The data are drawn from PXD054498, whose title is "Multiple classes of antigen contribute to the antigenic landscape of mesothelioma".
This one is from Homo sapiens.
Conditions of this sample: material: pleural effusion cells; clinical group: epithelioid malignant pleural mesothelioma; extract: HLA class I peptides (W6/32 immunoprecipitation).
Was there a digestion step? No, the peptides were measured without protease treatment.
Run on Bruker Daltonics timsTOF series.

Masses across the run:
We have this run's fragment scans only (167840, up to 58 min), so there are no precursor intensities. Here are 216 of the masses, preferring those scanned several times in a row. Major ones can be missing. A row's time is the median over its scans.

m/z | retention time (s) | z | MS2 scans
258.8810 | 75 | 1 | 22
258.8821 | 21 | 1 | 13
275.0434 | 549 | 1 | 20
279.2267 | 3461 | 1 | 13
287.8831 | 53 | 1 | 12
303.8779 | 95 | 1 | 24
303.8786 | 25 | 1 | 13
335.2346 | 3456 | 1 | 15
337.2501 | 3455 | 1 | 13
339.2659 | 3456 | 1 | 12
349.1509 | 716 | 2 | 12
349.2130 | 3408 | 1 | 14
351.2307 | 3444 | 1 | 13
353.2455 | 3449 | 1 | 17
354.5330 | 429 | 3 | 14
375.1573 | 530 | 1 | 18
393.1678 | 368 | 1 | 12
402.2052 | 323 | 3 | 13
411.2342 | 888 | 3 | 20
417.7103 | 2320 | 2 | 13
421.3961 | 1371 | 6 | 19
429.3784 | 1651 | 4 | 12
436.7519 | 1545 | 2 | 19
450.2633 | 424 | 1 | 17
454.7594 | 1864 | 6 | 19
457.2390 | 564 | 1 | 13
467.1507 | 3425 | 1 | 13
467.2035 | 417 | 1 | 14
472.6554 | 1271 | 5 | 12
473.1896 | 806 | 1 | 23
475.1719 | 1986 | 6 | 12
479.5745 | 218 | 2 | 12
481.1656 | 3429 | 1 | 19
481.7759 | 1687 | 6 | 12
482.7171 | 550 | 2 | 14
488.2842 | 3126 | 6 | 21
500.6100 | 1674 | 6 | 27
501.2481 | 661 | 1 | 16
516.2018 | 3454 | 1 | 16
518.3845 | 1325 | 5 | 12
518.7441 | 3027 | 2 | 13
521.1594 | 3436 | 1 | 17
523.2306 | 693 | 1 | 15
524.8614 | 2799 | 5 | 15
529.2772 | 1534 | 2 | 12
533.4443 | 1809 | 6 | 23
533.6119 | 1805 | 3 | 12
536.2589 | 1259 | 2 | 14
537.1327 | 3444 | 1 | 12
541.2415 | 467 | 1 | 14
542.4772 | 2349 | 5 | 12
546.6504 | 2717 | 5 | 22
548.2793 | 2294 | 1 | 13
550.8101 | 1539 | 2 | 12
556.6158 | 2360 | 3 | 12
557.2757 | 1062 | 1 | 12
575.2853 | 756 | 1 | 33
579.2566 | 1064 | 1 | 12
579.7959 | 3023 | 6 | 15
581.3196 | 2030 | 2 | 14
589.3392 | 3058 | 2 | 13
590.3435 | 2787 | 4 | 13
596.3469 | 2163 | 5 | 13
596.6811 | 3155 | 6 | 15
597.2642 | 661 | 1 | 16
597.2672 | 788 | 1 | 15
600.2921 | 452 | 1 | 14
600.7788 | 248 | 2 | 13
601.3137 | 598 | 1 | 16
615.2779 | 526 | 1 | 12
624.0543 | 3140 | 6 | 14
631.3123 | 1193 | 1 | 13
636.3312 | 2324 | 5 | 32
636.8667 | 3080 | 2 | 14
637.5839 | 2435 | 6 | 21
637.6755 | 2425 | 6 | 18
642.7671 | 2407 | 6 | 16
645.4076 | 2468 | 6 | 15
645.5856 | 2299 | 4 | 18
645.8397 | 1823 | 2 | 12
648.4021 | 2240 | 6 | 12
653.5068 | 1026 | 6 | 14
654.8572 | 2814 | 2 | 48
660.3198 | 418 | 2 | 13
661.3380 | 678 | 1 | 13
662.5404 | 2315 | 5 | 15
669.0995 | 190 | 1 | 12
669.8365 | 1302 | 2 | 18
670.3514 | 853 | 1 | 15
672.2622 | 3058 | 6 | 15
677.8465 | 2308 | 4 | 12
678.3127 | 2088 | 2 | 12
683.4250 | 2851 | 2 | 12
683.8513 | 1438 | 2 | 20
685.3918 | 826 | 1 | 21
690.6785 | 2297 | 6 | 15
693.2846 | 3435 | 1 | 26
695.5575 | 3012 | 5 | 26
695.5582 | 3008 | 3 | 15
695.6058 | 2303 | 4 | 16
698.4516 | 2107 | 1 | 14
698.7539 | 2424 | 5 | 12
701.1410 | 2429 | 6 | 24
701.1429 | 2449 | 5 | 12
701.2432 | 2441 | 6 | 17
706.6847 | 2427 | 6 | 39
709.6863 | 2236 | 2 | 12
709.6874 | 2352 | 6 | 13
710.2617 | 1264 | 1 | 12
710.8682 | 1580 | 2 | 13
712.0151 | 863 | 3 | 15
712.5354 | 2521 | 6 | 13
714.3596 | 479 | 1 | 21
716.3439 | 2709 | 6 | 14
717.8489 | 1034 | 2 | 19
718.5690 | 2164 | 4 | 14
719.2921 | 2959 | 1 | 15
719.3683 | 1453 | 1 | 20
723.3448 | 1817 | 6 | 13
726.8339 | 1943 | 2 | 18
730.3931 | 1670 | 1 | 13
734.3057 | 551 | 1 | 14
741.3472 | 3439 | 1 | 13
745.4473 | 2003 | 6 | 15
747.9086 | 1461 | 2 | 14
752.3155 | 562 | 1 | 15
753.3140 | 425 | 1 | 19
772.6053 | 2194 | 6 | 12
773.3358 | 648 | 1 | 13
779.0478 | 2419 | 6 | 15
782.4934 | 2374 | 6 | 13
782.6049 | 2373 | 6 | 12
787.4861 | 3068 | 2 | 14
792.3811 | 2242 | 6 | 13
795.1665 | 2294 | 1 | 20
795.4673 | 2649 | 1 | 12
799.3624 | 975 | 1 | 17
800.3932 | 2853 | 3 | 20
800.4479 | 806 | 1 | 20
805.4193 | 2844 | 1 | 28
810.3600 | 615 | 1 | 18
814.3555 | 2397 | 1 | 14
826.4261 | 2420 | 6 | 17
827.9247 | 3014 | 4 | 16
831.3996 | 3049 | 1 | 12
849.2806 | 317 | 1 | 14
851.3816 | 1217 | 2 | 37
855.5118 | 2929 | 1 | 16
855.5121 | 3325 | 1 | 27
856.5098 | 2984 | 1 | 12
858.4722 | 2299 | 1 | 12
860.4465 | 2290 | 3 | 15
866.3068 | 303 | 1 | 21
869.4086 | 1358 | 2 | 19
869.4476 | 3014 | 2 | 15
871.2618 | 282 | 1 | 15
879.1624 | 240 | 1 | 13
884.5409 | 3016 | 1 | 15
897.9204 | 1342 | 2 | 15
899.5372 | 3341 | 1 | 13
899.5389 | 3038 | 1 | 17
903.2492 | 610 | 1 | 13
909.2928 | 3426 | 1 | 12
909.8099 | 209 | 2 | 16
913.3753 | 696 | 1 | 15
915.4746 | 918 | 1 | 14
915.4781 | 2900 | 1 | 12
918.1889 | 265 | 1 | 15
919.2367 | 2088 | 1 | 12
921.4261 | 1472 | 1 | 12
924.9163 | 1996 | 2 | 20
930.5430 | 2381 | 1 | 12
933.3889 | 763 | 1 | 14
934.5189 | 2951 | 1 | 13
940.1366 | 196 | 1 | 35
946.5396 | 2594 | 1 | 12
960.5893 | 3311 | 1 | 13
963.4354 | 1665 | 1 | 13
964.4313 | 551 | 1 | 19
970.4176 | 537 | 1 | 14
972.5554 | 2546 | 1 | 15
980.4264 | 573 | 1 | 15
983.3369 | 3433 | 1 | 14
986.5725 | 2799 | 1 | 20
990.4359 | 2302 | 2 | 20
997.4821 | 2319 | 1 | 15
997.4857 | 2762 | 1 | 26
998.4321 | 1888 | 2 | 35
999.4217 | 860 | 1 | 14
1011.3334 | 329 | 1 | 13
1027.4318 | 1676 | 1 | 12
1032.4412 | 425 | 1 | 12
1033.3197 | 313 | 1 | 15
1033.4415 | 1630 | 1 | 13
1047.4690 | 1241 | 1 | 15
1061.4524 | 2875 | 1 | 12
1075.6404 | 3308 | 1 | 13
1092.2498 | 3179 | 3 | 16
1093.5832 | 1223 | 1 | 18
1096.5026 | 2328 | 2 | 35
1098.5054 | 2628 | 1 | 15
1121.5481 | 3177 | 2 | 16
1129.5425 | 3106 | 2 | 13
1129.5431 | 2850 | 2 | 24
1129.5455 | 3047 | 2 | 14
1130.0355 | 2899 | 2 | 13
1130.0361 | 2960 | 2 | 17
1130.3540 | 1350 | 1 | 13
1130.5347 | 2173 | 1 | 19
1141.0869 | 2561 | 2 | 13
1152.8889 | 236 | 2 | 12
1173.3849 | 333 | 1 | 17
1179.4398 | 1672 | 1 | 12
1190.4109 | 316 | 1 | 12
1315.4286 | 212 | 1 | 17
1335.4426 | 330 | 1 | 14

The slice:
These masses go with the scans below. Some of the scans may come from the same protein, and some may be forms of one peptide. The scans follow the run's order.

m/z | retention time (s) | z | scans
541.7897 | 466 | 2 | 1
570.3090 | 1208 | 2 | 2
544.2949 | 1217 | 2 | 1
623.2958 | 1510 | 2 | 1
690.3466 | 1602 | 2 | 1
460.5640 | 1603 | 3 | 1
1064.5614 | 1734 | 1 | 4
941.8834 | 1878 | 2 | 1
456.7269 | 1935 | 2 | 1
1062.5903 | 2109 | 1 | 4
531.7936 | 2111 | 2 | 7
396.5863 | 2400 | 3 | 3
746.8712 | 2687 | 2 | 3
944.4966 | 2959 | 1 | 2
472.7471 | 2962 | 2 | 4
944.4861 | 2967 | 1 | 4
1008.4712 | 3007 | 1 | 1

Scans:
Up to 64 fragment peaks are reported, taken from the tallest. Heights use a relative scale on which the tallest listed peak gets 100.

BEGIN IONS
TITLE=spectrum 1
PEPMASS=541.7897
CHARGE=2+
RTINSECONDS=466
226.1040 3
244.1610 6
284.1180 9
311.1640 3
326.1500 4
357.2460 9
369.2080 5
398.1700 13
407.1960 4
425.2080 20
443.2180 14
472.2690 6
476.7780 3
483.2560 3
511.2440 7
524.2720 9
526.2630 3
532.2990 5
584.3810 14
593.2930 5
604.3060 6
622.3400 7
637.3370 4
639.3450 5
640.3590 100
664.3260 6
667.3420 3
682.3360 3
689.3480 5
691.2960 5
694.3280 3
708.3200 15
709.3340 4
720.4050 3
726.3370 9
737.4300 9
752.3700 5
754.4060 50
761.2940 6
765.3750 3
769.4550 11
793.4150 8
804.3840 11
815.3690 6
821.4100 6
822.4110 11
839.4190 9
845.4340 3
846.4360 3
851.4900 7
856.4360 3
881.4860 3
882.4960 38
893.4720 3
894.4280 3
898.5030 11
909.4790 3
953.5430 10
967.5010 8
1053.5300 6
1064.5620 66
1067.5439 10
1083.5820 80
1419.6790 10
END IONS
Shortlist:
* EAKNPADLPK, 0.99
Source protein: Elongation factor 2 (EEF2, P13639)
Assignments: 244.1610 [y2+], 284.1180 [PAD internal], 311.1640 [b3-H2O+], 357.2460 [y3+], 425.2080 [b4-H2O+], 443.2180 [b4+], 472.2690 [y4+], 593.2930 [b6-H2O+], 622.3400 [y6-H2O+], 640.3590 [y6+], 708.3200 [b7-H2O+], 709.3340 [b7-H2O+ isotope], 726.3370 [b7+], 754.4060 [y7+], 821.4100 [b8-H2O+], 822.4110 [b8-NH3+], 839.4190 [b8+], 882.4960 [y8+], 953.5430 [y9+]

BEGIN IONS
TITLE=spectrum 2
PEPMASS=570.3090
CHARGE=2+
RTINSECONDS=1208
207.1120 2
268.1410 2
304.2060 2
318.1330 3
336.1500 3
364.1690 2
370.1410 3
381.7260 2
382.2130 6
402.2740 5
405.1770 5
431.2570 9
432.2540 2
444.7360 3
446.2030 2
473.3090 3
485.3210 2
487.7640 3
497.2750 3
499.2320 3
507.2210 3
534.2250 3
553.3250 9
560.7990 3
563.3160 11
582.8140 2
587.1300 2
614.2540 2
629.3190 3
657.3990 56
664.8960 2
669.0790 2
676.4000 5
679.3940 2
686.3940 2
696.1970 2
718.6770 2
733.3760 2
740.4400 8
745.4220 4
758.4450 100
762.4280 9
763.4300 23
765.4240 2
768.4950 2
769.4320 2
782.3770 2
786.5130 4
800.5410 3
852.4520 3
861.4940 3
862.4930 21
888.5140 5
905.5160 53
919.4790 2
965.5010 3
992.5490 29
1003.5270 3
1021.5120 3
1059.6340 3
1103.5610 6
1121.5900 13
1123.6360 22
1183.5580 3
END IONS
Shortlist:
* FSFTSPAVKR, 0.99
Source protein: Mothers against decapentaplegic homolog 5 (SMAD5, Q99717) (or a close relative)
Assignments: 207.1120 [a2+], 336.1500 [SFT internal], 364.1690 [b3-H2O+], 402.2740 [y3+], 444.7360 [y8-NH3++], 473.3090 [y4+], 487.7640 [y9-H2O++], 657.3990 [y6+], 740.4400 [y7-H2O+], 758.4450 [y7+], 905.5160 [y8+], 965.5010 [b9+], 992.5490 [y9+]

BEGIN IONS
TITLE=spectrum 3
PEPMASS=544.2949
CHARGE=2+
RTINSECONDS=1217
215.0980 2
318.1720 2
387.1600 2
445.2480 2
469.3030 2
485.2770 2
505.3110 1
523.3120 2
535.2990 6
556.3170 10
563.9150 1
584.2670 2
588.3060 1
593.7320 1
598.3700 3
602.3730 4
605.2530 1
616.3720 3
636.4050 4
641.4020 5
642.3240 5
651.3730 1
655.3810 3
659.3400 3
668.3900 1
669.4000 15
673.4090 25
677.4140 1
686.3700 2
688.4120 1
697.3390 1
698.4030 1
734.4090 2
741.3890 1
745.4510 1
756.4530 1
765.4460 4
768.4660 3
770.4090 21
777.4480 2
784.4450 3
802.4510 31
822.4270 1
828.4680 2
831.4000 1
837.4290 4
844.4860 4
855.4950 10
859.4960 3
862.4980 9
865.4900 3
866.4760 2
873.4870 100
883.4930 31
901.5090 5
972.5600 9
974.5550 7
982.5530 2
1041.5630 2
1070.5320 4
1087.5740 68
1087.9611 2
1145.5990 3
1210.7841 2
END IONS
Shortlist:
* DVAEARKIW, 0.99
Source protein: Elongation factor 2 (EEF2, P13639)
Assignments: 215.0980 [b2+], 485.2770 [EARK internal], 602.3730 [y4+], 673.4090 [y5+], 770.4090 [b7+], 784.4450 [y6-H2O+], 802.4510 [y6+], 855.4950 [a8+], 865.4900 [b8-H2O+], 873.4870 [y7+], 883.4930 [b8+], 972.5600 [y8+], 1087.5740 [precursor+]

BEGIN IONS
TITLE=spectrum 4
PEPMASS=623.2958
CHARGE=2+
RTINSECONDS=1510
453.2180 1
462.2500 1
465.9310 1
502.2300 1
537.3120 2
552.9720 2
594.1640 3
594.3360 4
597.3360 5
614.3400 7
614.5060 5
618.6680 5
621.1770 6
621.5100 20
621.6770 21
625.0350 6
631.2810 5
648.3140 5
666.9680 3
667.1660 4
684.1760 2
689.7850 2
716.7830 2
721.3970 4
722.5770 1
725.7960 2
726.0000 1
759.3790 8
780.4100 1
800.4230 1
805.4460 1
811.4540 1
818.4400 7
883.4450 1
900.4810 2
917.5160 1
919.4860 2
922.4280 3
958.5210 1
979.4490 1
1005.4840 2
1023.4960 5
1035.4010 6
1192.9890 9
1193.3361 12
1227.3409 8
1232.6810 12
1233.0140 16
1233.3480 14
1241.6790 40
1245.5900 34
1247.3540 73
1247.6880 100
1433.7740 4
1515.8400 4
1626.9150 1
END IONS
Shortlist:
* RECEIKYTGF, 0.90
Source protein: Core-binding factor subunit beta (CBFB, Q13951)
Assignments: 453.2180 [b7-NH3++], 631.2810 [b5+], 759.3790 [b6+], 922.4280 [b7+], 1005.4840 [b8-H2O+], 1023.4960 [b8+], 1245.5900 [precursor+]

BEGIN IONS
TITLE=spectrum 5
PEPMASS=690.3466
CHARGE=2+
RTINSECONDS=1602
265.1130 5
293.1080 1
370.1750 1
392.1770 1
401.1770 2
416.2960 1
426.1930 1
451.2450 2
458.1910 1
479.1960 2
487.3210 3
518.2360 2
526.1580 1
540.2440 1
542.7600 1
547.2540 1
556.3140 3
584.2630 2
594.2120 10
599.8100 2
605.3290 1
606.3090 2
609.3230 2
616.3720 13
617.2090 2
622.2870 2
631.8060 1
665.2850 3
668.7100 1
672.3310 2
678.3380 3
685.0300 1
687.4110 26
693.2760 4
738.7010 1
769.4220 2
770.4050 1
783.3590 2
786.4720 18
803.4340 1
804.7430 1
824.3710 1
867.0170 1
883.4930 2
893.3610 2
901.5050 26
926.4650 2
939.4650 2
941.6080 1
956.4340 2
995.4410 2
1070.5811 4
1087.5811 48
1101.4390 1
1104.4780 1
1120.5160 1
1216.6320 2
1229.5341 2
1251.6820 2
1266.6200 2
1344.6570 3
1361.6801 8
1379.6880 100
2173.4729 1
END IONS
Shortlist:
* YEWDVAEARKI, 0.99
Source protein: Elongation factor 2 (EEF2, P13639)
Assignments: 265.1130 [a2+], 293.1080 [b2+], 401.1770 [WDV internal], 416.2960 [y3+], 451.2450 [y8++], 479.1960 [b3+], 487.3210 [y4+], 594.2120 [b4+], 599.8100 [y10-H2O++], 616.3720 [y5+], 665.2850 [a5+], 687.4110 [y6+], 693.2760 [b5+], 769.4220 [y7-NH3+], 786.4720 [y7+], 883.4930 [y8-H2O+], 893.3610 [b7+], 901.5050 [y8+], 1070.5811 [y9-NH3+], 1087.5811 [y9+], 1120.5160 [b9+], 1216.6320 [y10+], 1379.6880 [precursor+]

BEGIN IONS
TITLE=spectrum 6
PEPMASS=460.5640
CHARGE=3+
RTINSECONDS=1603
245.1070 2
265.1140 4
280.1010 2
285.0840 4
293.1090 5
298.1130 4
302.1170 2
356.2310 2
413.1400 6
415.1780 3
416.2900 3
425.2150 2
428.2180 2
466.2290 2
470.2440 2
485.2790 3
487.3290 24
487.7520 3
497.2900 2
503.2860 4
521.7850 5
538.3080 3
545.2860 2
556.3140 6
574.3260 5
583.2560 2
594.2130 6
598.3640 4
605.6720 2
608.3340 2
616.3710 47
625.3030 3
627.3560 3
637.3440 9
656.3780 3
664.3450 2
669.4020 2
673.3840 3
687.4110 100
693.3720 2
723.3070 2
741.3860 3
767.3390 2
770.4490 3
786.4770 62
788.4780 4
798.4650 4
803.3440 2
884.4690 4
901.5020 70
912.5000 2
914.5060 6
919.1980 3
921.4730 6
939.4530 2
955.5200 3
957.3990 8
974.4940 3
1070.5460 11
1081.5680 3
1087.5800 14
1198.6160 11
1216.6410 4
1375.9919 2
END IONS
The same neutral mass as scan 5, at another charge and at about the same time. Recurring here: scan 5's b4+, y3+, y4+, y5+, y6+, y7+, y8+ and y9+.
Shortlist:
* YEWDVAEARKI, 0.99
Source protein: Elongation factor 2 (EEF2, P13639)
Assignments: 265.1140 [a2+], 293.1090 [b2+], 356.2310 [ARK internal], 415.1780 [DVAE internal], 416.2900 [y3+], 428.2180 [AEAR internal], 485.2790 [EARK internal], 487.3290 [y4+], 594.2130 [b4+], 598.3640 [y5-H2O+], 616.3710 [y5+], 669.4020 [y6-H2O+], 687.4110 [y6+], 786.4770 [y7+], 884.4690 [y8-NH3+], 901.5020 [y8+], 1070.5460 [y9-NH3+], 1087.5800 [y9+], 1198.6160 [y10-H2O+]

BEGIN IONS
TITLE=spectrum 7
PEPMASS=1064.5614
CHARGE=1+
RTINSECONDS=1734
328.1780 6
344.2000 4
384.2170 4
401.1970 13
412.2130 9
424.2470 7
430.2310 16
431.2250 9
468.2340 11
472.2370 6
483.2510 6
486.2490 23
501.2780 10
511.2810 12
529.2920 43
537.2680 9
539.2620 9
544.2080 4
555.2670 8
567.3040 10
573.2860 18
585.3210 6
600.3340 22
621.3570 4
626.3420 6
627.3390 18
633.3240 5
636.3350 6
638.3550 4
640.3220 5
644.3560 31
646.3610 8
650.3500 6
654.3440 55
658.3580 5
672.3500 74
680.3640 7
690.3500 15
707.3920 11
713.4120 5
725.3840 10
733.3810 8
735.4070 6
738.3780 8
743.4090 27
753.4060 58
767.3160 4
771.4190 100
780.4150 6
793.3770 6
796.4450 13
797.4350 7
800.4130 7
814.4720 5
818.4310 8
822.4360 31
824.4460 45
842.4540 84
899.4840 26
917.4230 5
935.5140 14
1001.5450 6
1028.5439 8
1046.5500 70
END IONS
Shortlist:
* EIKDSVVAGF, 0.99
Source protein: Elongation factor 2 (EEF2, P13639)
Assignments: 401.1970 [DSVV internal], 430.2310 [KDSV internal], 486.2490 [b4+], 555.2670 [b5-H2O+], 573.2860 [b5+], 644.3560 [a6+], 654.3440 [b6-H2O+], 672.3500 [b6+], 753.4060 [b7-H2O+], 771.4190 [b7+], 814.4720 [a8+], 822.4360 [y8+], 824.4460 [b8-H2O+], 842.4540 [b8+], 899.4840 [b9+], 935.5140 [y9+], 1046.5500 [precursor-H2O+]

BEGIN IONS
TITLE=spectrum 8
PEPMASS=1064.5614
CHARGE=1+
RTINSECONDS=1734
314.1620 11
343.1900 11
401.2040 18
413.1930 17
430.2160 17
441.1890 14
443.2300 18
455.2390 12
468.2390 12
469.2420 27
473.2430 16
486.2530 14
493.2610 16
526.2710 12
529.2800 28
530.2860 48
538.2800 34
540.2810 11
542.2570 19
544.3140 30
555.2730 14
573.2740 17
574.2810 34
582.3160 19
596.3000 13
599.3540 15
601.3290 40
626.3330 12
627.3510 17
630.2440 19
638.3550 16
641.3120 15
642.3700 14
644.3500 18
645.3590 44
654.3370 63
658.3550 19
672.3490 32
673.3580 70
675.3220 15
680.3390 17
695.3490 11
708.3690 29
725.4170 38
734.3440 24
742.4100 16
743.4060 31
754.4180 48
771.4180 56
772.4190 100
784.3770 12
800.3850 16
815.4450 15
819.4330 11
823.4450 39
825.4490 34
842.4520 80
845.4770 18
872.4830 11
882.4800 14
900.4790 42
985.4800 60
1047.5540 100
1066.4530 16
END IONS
The same precursor as scan 7 and at about the same time. Shared peaks include scan 7's b4+, b5+, b6+, b7+ and b8+.
Shortlist:
* EIKDSVVAGF, 0.99
Source protein: Elongation factor 2 (EEF2, P13639)
Assignments: 401.2040 [DSVV internal], 486.2530 [b4+], 555.2730 [b5-H2O+], 573.2740 [b5+], 644.3500 [a6+], 654.3370 [b6-H2O+], 672.3490 [b6+], 771.4180 [b7+], 842.4520 [b8+]

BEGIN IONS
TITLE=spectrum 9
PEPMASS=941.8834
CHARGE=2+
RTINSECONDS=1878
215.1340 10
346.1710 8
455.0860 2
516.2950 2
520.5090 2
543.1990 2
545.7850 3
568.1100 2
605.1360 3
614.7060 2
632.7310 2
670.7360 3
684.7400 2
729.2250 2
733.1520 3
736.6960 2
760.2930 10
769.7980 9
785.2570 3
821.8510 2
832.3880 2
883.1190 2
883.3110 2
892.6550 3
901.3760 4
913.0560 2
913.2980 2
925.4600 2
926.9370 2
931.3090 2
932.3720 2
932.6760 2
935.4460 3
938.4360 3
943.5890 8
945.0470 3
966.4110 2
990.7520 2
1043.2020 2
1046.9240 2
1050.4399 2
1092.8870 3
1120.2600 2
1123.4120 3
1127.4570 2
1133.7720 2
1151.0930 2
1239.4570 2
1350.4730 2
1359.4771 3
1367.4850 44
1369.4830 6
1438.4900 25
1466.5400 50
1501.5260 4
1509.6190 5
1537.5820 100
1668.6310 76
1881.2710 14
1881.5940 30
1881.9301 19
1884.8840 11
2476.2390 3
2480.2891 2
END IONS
Shortlist:
* DEEEGRDEYDEVAMPV, 0.90
Source protein: Band 3 anion transport protein (SLC4A1, P02730)
Assignments: 215.1340 [y2+], 346.1710 [y3+], 516.2950 [y5+], 760.2930 [b13-H2O++], 883.3110 [b15++], 1123.4120 [b9+], 1350.4730 [b11-NH3+], 1367.4850 [b11+], 1466.5400 [b12+], 1509.6190 [y13+], 1537.5820 [b13+], 1668.6310 [b14+]

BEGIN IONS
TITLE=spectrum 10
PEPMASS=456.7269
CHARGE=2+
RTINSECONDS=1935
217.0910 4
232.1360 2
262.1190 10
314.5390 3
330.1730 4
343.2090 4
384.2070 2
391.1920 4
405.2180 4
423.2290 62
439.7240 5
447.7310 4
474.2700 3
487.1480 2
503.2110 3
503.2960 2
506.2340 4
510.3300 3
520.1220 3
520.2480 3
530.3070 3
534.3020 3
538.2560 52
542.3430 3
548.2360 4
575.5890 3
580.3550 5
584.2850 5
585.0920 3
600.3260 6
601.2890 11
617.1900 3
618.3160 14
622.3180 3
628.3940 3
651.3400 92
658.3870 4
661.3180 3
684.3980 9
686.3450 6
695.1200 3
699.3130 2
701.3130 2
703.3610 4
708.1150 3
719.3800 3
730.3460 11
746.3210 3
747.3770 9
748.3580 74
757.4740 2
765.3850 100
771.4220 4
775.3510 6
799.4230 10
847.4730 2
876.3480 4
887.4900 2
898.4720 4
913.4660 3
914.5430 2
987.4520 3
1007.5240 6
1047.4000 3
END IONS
Shortlist: no confident match

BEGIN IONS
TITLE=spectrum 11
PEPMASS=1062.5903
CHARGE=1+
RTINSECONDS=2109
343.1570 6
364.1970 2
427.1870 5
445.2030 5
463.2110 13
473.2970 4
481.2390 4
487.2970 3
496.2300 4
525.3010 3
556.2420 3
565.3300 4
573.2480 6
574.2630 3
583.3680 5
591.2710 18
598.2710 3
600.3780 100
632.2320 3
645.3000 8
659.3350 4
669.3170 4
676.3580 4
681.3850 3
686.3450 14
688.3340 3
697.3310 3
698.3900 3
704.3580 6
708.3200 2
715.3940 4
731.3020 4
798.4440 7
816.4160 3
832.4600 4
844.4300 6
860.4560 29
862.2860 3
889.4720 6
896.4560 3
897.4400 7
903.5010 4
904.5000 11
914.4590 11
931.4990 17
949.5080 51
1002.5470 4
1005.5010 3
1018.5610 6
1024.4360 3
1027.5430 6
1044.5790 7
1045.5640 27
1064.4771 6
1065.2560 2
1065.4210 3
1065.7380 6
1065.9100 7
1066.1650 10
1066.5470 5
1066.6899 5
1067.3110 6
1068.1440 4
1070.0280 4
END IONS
Shortlist:
* FTVDQIRAI, 0.99
Source protein: Elongation factor 2 (EEF2, P13639)
Assignments: 343.1570 [VDQ internal], 445.2030 [b4-H2O+], 463.2110 [b4+], 591.2710 [b5+], 600.3780 [y5+], 676.3580 [a6+], 686.3450 [b6-H2O+], 698.3900 [y6-NH3+], 704.3580 [b6+], 715.3940 [y6+], 832.4600 [a7+], 860.4560 [b7+], 903.5010 [a8+], 914.4590 [b8-NH3+], 931.4990 [b8+], 1044.5790 [precursor-H2O+], 1045.5640 [precursor-NH3+]

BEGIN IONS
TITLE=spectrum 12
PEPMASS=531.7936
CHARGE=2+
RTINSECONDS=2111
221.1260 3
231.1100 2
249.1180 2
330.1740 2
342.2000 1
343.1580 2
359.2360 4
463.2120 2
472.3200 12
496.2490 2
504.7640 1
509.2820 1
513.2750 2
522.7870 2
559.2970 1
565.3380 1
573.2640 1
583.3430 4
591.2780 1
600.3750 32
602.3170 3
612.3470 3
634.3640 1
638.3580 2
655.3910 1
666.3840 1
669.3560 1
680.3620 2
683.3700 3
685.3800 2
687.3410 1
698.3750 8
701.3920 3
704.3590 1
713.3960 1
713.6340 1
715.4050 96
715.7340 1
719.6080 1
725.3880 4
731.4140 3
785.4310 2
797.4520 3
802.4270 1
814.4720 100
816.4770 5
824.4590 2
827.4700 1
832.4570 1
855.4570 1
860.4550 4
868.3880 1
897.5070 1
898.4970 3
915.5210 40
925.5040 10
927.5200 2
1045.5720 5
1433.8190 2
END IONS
Same neutral mass as scan 11, at another charge and at about the same time. Shared peaks include that scan's b4+, b5+, b6+, b7+, y5+ and y6+.
Shortlist:
* FTVDQIRAI, 0.99
Source protein: Elongation factor 2 (EEF2, P13639)
Assignments: 221.1260 [a2+], 231.1100 [b2-H2O+], 249.1180 [b2+], 330.1740 [b3-H2O+], 343.1580 [VDQ internal], 359.2360 [y3+], 463.2120 [b4+], 472.3200 [y4+], 513.2750 [DQIR internal], 522.7870 [precursor-H2O++], 573.2640 [b5-H2O+], 583.3430 [y5-NH3+], 591.2780 [b5+], 600.3750 [y5+], 687.3410 [b6-NH3+], 698.3750 [y6-NH3+], 704.3590 [b6+], 715.4050 [y6+], 797.4520 [y7-NH3+], 814.4720 [y7+], 832.4570 [a7+], 860.4550 [b7+], 897.5070 [y8-H2O+], 898.4970 [y8-NH3+], 915.5210 [y8+]

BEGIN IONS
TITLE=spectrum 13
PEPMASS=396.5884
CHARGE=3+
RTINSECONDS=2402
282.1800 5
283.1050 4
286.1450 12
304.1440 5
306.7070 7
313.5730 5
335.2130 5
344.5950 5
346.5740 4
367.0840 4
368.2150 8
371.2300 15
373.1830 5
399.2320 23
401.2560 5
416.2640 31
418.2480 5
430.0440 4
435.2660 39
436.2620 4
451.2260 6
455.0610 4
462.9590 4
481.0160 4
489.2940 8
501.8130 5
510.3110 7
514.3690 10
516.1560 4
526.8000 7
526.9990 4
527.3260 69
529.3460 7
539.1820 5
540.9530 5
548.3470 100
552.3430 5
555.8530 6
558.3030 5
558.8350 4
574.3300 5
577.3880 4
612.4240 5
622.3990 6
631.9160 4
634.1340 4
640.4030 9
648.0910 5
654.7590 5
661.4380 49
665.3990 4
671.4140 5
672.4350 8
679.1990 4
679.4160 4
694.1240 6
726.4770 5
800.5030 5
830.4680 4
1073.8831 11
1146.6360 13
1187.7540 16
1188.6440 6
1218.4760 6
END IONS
Shortlist:
* REIKILLRF, 0.99
Source protein: Mitogen-activated protein kinase 1 (MAPK1, P28482)
Assignments: 286.1450 [b2+], 371.2300 [a3+], 399.2320 [b3+], 418.2480 [y3-NH3+], 435.2660 [y3+], 436.2620 [y3+ isotope], 510.3110 [b4-NH3+], 527.3260 [b4+], 548.3470 [y4+], 622.3990 [b5-H2O+], 640.4030 [b5+], 661.4380 [y5+], 1187.7540 [precursor+]

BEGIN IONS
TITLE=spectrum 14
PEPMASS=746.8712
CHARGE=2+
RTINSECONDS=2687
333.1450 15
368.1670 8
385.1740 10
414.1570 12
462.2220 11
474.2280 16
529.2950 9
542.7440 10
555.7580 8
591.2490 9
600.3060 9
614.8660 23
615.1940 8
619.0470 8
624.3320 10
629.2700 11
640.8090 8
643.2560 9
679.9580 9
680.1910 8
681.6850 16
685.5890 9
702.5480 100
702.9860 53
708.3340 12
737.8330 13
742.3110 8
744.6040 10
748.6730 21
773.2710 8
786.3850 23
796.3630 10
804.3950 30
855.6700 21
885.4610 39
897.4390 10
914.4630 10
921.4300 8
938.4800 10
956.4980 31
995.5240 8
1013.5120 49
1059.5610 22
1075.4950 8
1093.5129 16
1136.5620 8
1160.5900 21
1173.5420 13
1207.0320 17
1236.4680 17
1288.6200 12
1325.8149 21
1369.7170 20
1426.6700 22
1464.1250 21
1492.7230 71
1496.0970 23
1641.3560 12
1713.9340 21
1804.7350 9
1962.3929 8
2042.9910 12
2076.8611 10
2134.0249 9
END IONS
Shortlist:
* NEIKDSVVAGFQW, 0.99
Source protein: Elongation factor 2 (EEF2, P13639)
Assignments: 333.1450 [y2+], 385.1740 [b7-NH3++], 591.2490 [y5-NH3+], 600.3060 [b5+], 786.3850 [b7+], 885.4610 [b8+], 938.4800 [b9-H2O+], 956.4980 [b9+], 995.5240 [b10-H2O+], 1013.5120 [b10+], 1136.5620 [y10+], 1160.5900 [b11+], 1288.6200 [b12+], 1492.7230 [precursor+]

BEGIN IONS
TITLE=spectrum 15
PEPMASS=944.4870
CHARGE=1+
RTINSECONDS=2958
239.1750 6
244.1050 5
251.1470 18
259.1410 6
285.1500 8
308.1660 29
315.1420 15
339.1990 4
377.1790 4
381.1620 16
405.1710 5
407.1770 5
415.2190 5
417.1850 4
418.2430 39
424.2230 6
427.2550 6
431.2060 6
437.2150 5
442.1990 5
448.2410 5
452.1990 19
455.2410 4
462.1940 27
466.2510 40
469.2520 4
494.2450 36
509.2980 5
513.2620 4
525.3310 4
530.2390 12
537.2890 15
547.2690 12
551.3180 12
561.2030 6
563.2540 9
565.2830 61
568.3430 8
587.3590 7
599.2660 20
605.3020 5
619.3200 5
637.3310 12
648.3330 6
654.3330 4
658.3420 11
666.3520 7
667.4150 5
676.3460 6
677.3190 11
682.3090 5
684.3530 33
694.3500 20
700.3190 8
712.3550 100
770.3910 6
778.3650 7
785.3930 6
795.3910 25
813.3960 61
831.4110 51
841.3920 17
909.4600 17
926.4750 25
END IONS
Shortlist:
* LHGWAFTL, 0.99
Source protein: Elongation factor 2 (EEF2, P13639)
Assignments: 244.1050 [GW internal], 251.1470 [b2+], 308.1660 [b3+], 315.1420 [GWA internal], 381.1620 [HGW internal], 452.1990 [HGWA internal], 466.2510 [a4+], 494.2450 [b4+], 537.2890 [a5+], 547.2690 [b5-H2O+], 565.2830 [b5+], 619.3200 [y5-H2O+], 637.3310 [y5+], 676.3460 [y6-H2O+], 684.3530 [a6+], 694.3500 [y6+], 712.3550 [b6+], 785.3930 [a7+], 795.3910 [b7-H2O+], 813.3960 [b7+], 831.4110 [y7+], 926.4750 [precursor-H2O+]

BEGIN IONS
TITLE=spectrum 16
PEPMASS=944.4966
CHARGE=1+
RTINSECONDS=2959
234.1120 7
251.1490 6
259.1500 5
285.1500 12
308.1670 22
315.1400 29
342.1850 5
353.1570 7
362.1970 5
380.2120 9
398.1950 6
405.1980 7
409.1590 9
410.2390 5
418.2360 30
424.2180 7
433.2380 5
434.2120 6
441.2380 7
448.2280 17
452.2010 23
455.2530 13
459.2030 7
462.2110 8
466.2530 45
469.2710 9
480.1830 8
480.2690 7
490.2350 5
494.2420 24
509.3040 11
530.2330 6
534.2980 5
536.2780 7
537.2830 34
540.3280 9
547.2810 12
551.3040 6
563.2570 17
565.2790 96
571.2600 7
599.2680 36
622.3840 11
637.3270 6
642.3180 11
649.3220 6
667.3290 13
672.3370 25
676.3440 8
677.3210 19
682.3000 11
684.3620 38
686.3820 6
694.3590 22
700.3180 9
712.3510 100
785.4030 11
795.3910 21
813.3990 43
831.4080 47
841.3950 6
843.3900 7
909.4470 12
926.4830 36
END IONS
Same precursor as scan 15 and at about the same time. Recurring here: scan 15's b3+, b4+, b5+, b6+, b7+, y5+, y6+ and y7+.
Shortlist:
* LHGWAFTL, 0.99
Source protein: Elongation factor 2 (EEF2, P13639)
Assignments: 251.1490 [b2+], 308.1670 [b3+], 315.1400 [GWA internal], 380.2120 [y3+], 433.2380 [y4-H2O+], 452.2010 [HGWA internal], 462.2110 [GWAF internal], 466.2530 [a4+], 494.2420 [b4+], 537.2830 [a5+], 547.2810 [b5-H2O+], 565.2790 [b5+], 637.3270 [y5+], 676.3440 [y6-H2O+], 684.3620 [a6+], 694.3590 [y6+], 712.3510 [b6+], 785.4030 [a7+], 795.3910 [b7-H2O+], 813.3990 [b7+], 831.4080 [y7+], 926.4830 [precursor-H2O+]

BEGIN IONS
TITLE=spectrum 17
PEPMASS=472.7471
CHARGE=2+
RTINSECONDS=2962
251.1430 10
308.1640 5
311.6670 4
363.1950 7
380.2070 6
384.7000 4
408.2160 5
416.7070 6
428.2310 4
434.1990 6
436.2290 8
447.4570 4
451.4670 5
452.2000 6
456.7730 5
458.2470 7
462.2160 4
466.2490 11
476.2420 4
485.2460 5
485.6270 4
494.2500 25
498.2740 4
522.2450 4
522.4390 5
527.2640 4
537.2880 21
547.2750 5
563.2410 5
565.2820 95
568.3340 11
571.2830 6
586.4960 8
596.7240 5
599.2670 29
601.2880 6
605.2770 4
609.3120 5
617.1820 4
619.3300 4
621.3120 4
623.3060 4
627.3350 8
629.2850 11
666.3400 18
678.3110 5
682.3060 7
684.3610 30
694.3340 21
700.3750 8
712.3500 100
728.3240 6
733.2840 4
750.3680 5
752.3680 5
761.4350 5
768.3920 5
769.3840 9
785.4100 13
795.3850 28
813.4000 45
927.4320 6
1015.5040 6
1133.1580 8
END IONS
Same neutral mass as scan 15, in a different charge state and at about the same time. The peaks in common include scan 15's b2+, b3+, b4+, b5+, b6+, b7+ and y6+.
Shortlist:
* LHGWAFTL, 0.99
Source protein: Elongation factor 2 (EEF2, P13639)
Assignments: 251.1430 [b2+], 308.1640 [b3+], 380.2070 [y3+], 452.2000 [HGWA internal], 466.2490 [a4+], 476.2420 [b4-H2O+], 494.2500 [b4+], 537.2880 [a5+], 547.2750 [b5-H2O+], 565.2820 [b5+], 619.3300 [y5-H2O+], 694.3340 [y6+], 712.3500 [b6+], 795.3850 [b7-H2O+], 813.4000 [b7+]

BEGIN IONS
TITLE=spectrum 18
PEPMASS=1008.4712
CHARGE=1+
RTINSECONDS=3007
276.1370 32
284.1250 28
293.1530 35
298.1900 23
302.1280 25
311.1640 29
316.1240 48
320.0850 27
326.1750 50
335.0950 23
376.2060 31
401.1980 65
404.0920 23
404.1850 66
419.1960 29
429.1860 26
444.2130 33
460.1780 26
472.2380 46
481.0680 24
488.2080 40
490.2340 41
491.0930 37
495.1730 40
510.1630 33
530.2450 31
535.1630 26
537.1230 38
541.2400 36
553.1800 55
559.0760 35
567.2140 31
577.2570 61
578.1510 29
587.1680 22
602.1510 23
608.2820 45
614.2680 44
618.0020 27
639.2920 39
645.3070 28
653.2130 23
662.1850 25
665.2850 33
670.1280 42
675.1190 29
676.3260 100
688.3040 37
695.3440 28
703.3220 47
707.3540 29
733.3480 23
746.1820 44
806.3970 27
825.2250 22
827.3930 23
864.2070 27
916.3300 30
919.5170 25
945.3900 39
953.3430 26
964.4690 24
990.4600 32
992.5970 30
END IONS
Compared with scan 14, the neutral mass is about 484.26 Da lighter. Shifted by that mass: scan 14's b7+ to 302.1280 (b3+ here), b8+ to 401.1980 (b4+ here), b9+ to 472.2380 (b5+ here), b11+ to 676.3260 (b7+ here).
Shortlist:
* DSVVAGFQW, 0.99
Source protein: Elongation factor 2 (EEF2, P13639)
Assignments: 302.1280 [b3+], 401.1980 [b4+], 472.2380 [b5+], 608.2820 [y5+], 676.3260 [b7+], 707.3540 [y6+], 806.3970 [y7+], 990.4600 [precursor-H2O+]

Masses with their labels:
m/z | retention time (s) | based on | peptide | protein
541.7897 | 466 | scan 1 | EAKNPADLPK | EEF2
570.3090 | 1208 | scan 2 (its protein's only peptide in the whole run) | FSFTSPAVKR | SMAD5 (or a close relative) (rests on one peptide)
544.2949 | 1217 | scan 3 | DVAEARKIW | EEF2
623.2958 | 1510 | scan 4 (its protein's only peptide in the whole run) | RECEIKYTGF | CBFB (rests on one peptide)
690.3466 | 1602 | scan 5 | YEWDVAEARKI | EEF2
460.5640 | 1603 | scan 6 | YEWDVAEARKI | EEF2
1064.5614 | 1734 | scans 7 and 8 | EIKDSVVAGF | EEF2
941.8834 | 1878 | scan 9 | DEEEGRDEYDEVAMPV | SLC4A1
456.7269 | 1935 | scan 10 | unlabelled | -
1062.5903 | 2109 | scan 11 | FTVDQIRAI | EEF2
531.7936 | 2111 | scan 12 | FTVDQIRAI | EEF2
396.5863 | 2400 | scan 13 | REIKILLRF | MAPK1
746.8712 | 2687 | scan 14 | NEIKDSVVAGFQW | EEF2
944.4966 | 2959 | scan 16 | LHGWAFTL | EEF2
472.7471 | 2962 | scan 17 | LHGWAFTL | EEF2
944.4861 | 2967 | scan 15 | LHGWAFTL | EEF2
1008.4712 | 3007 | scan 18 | DSVVAGFQW | EEF2

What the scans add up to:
- Scans 1, 3, 5, 6, 7, 8, 11, 12, 14, 15, 16, 17 and 18: 8 peptides of Elongation factor 2 (EEF2, P13639). These scans cover residues 4-12, 218-225, 510-519, 639-650 and 673-685 of its 858 residues.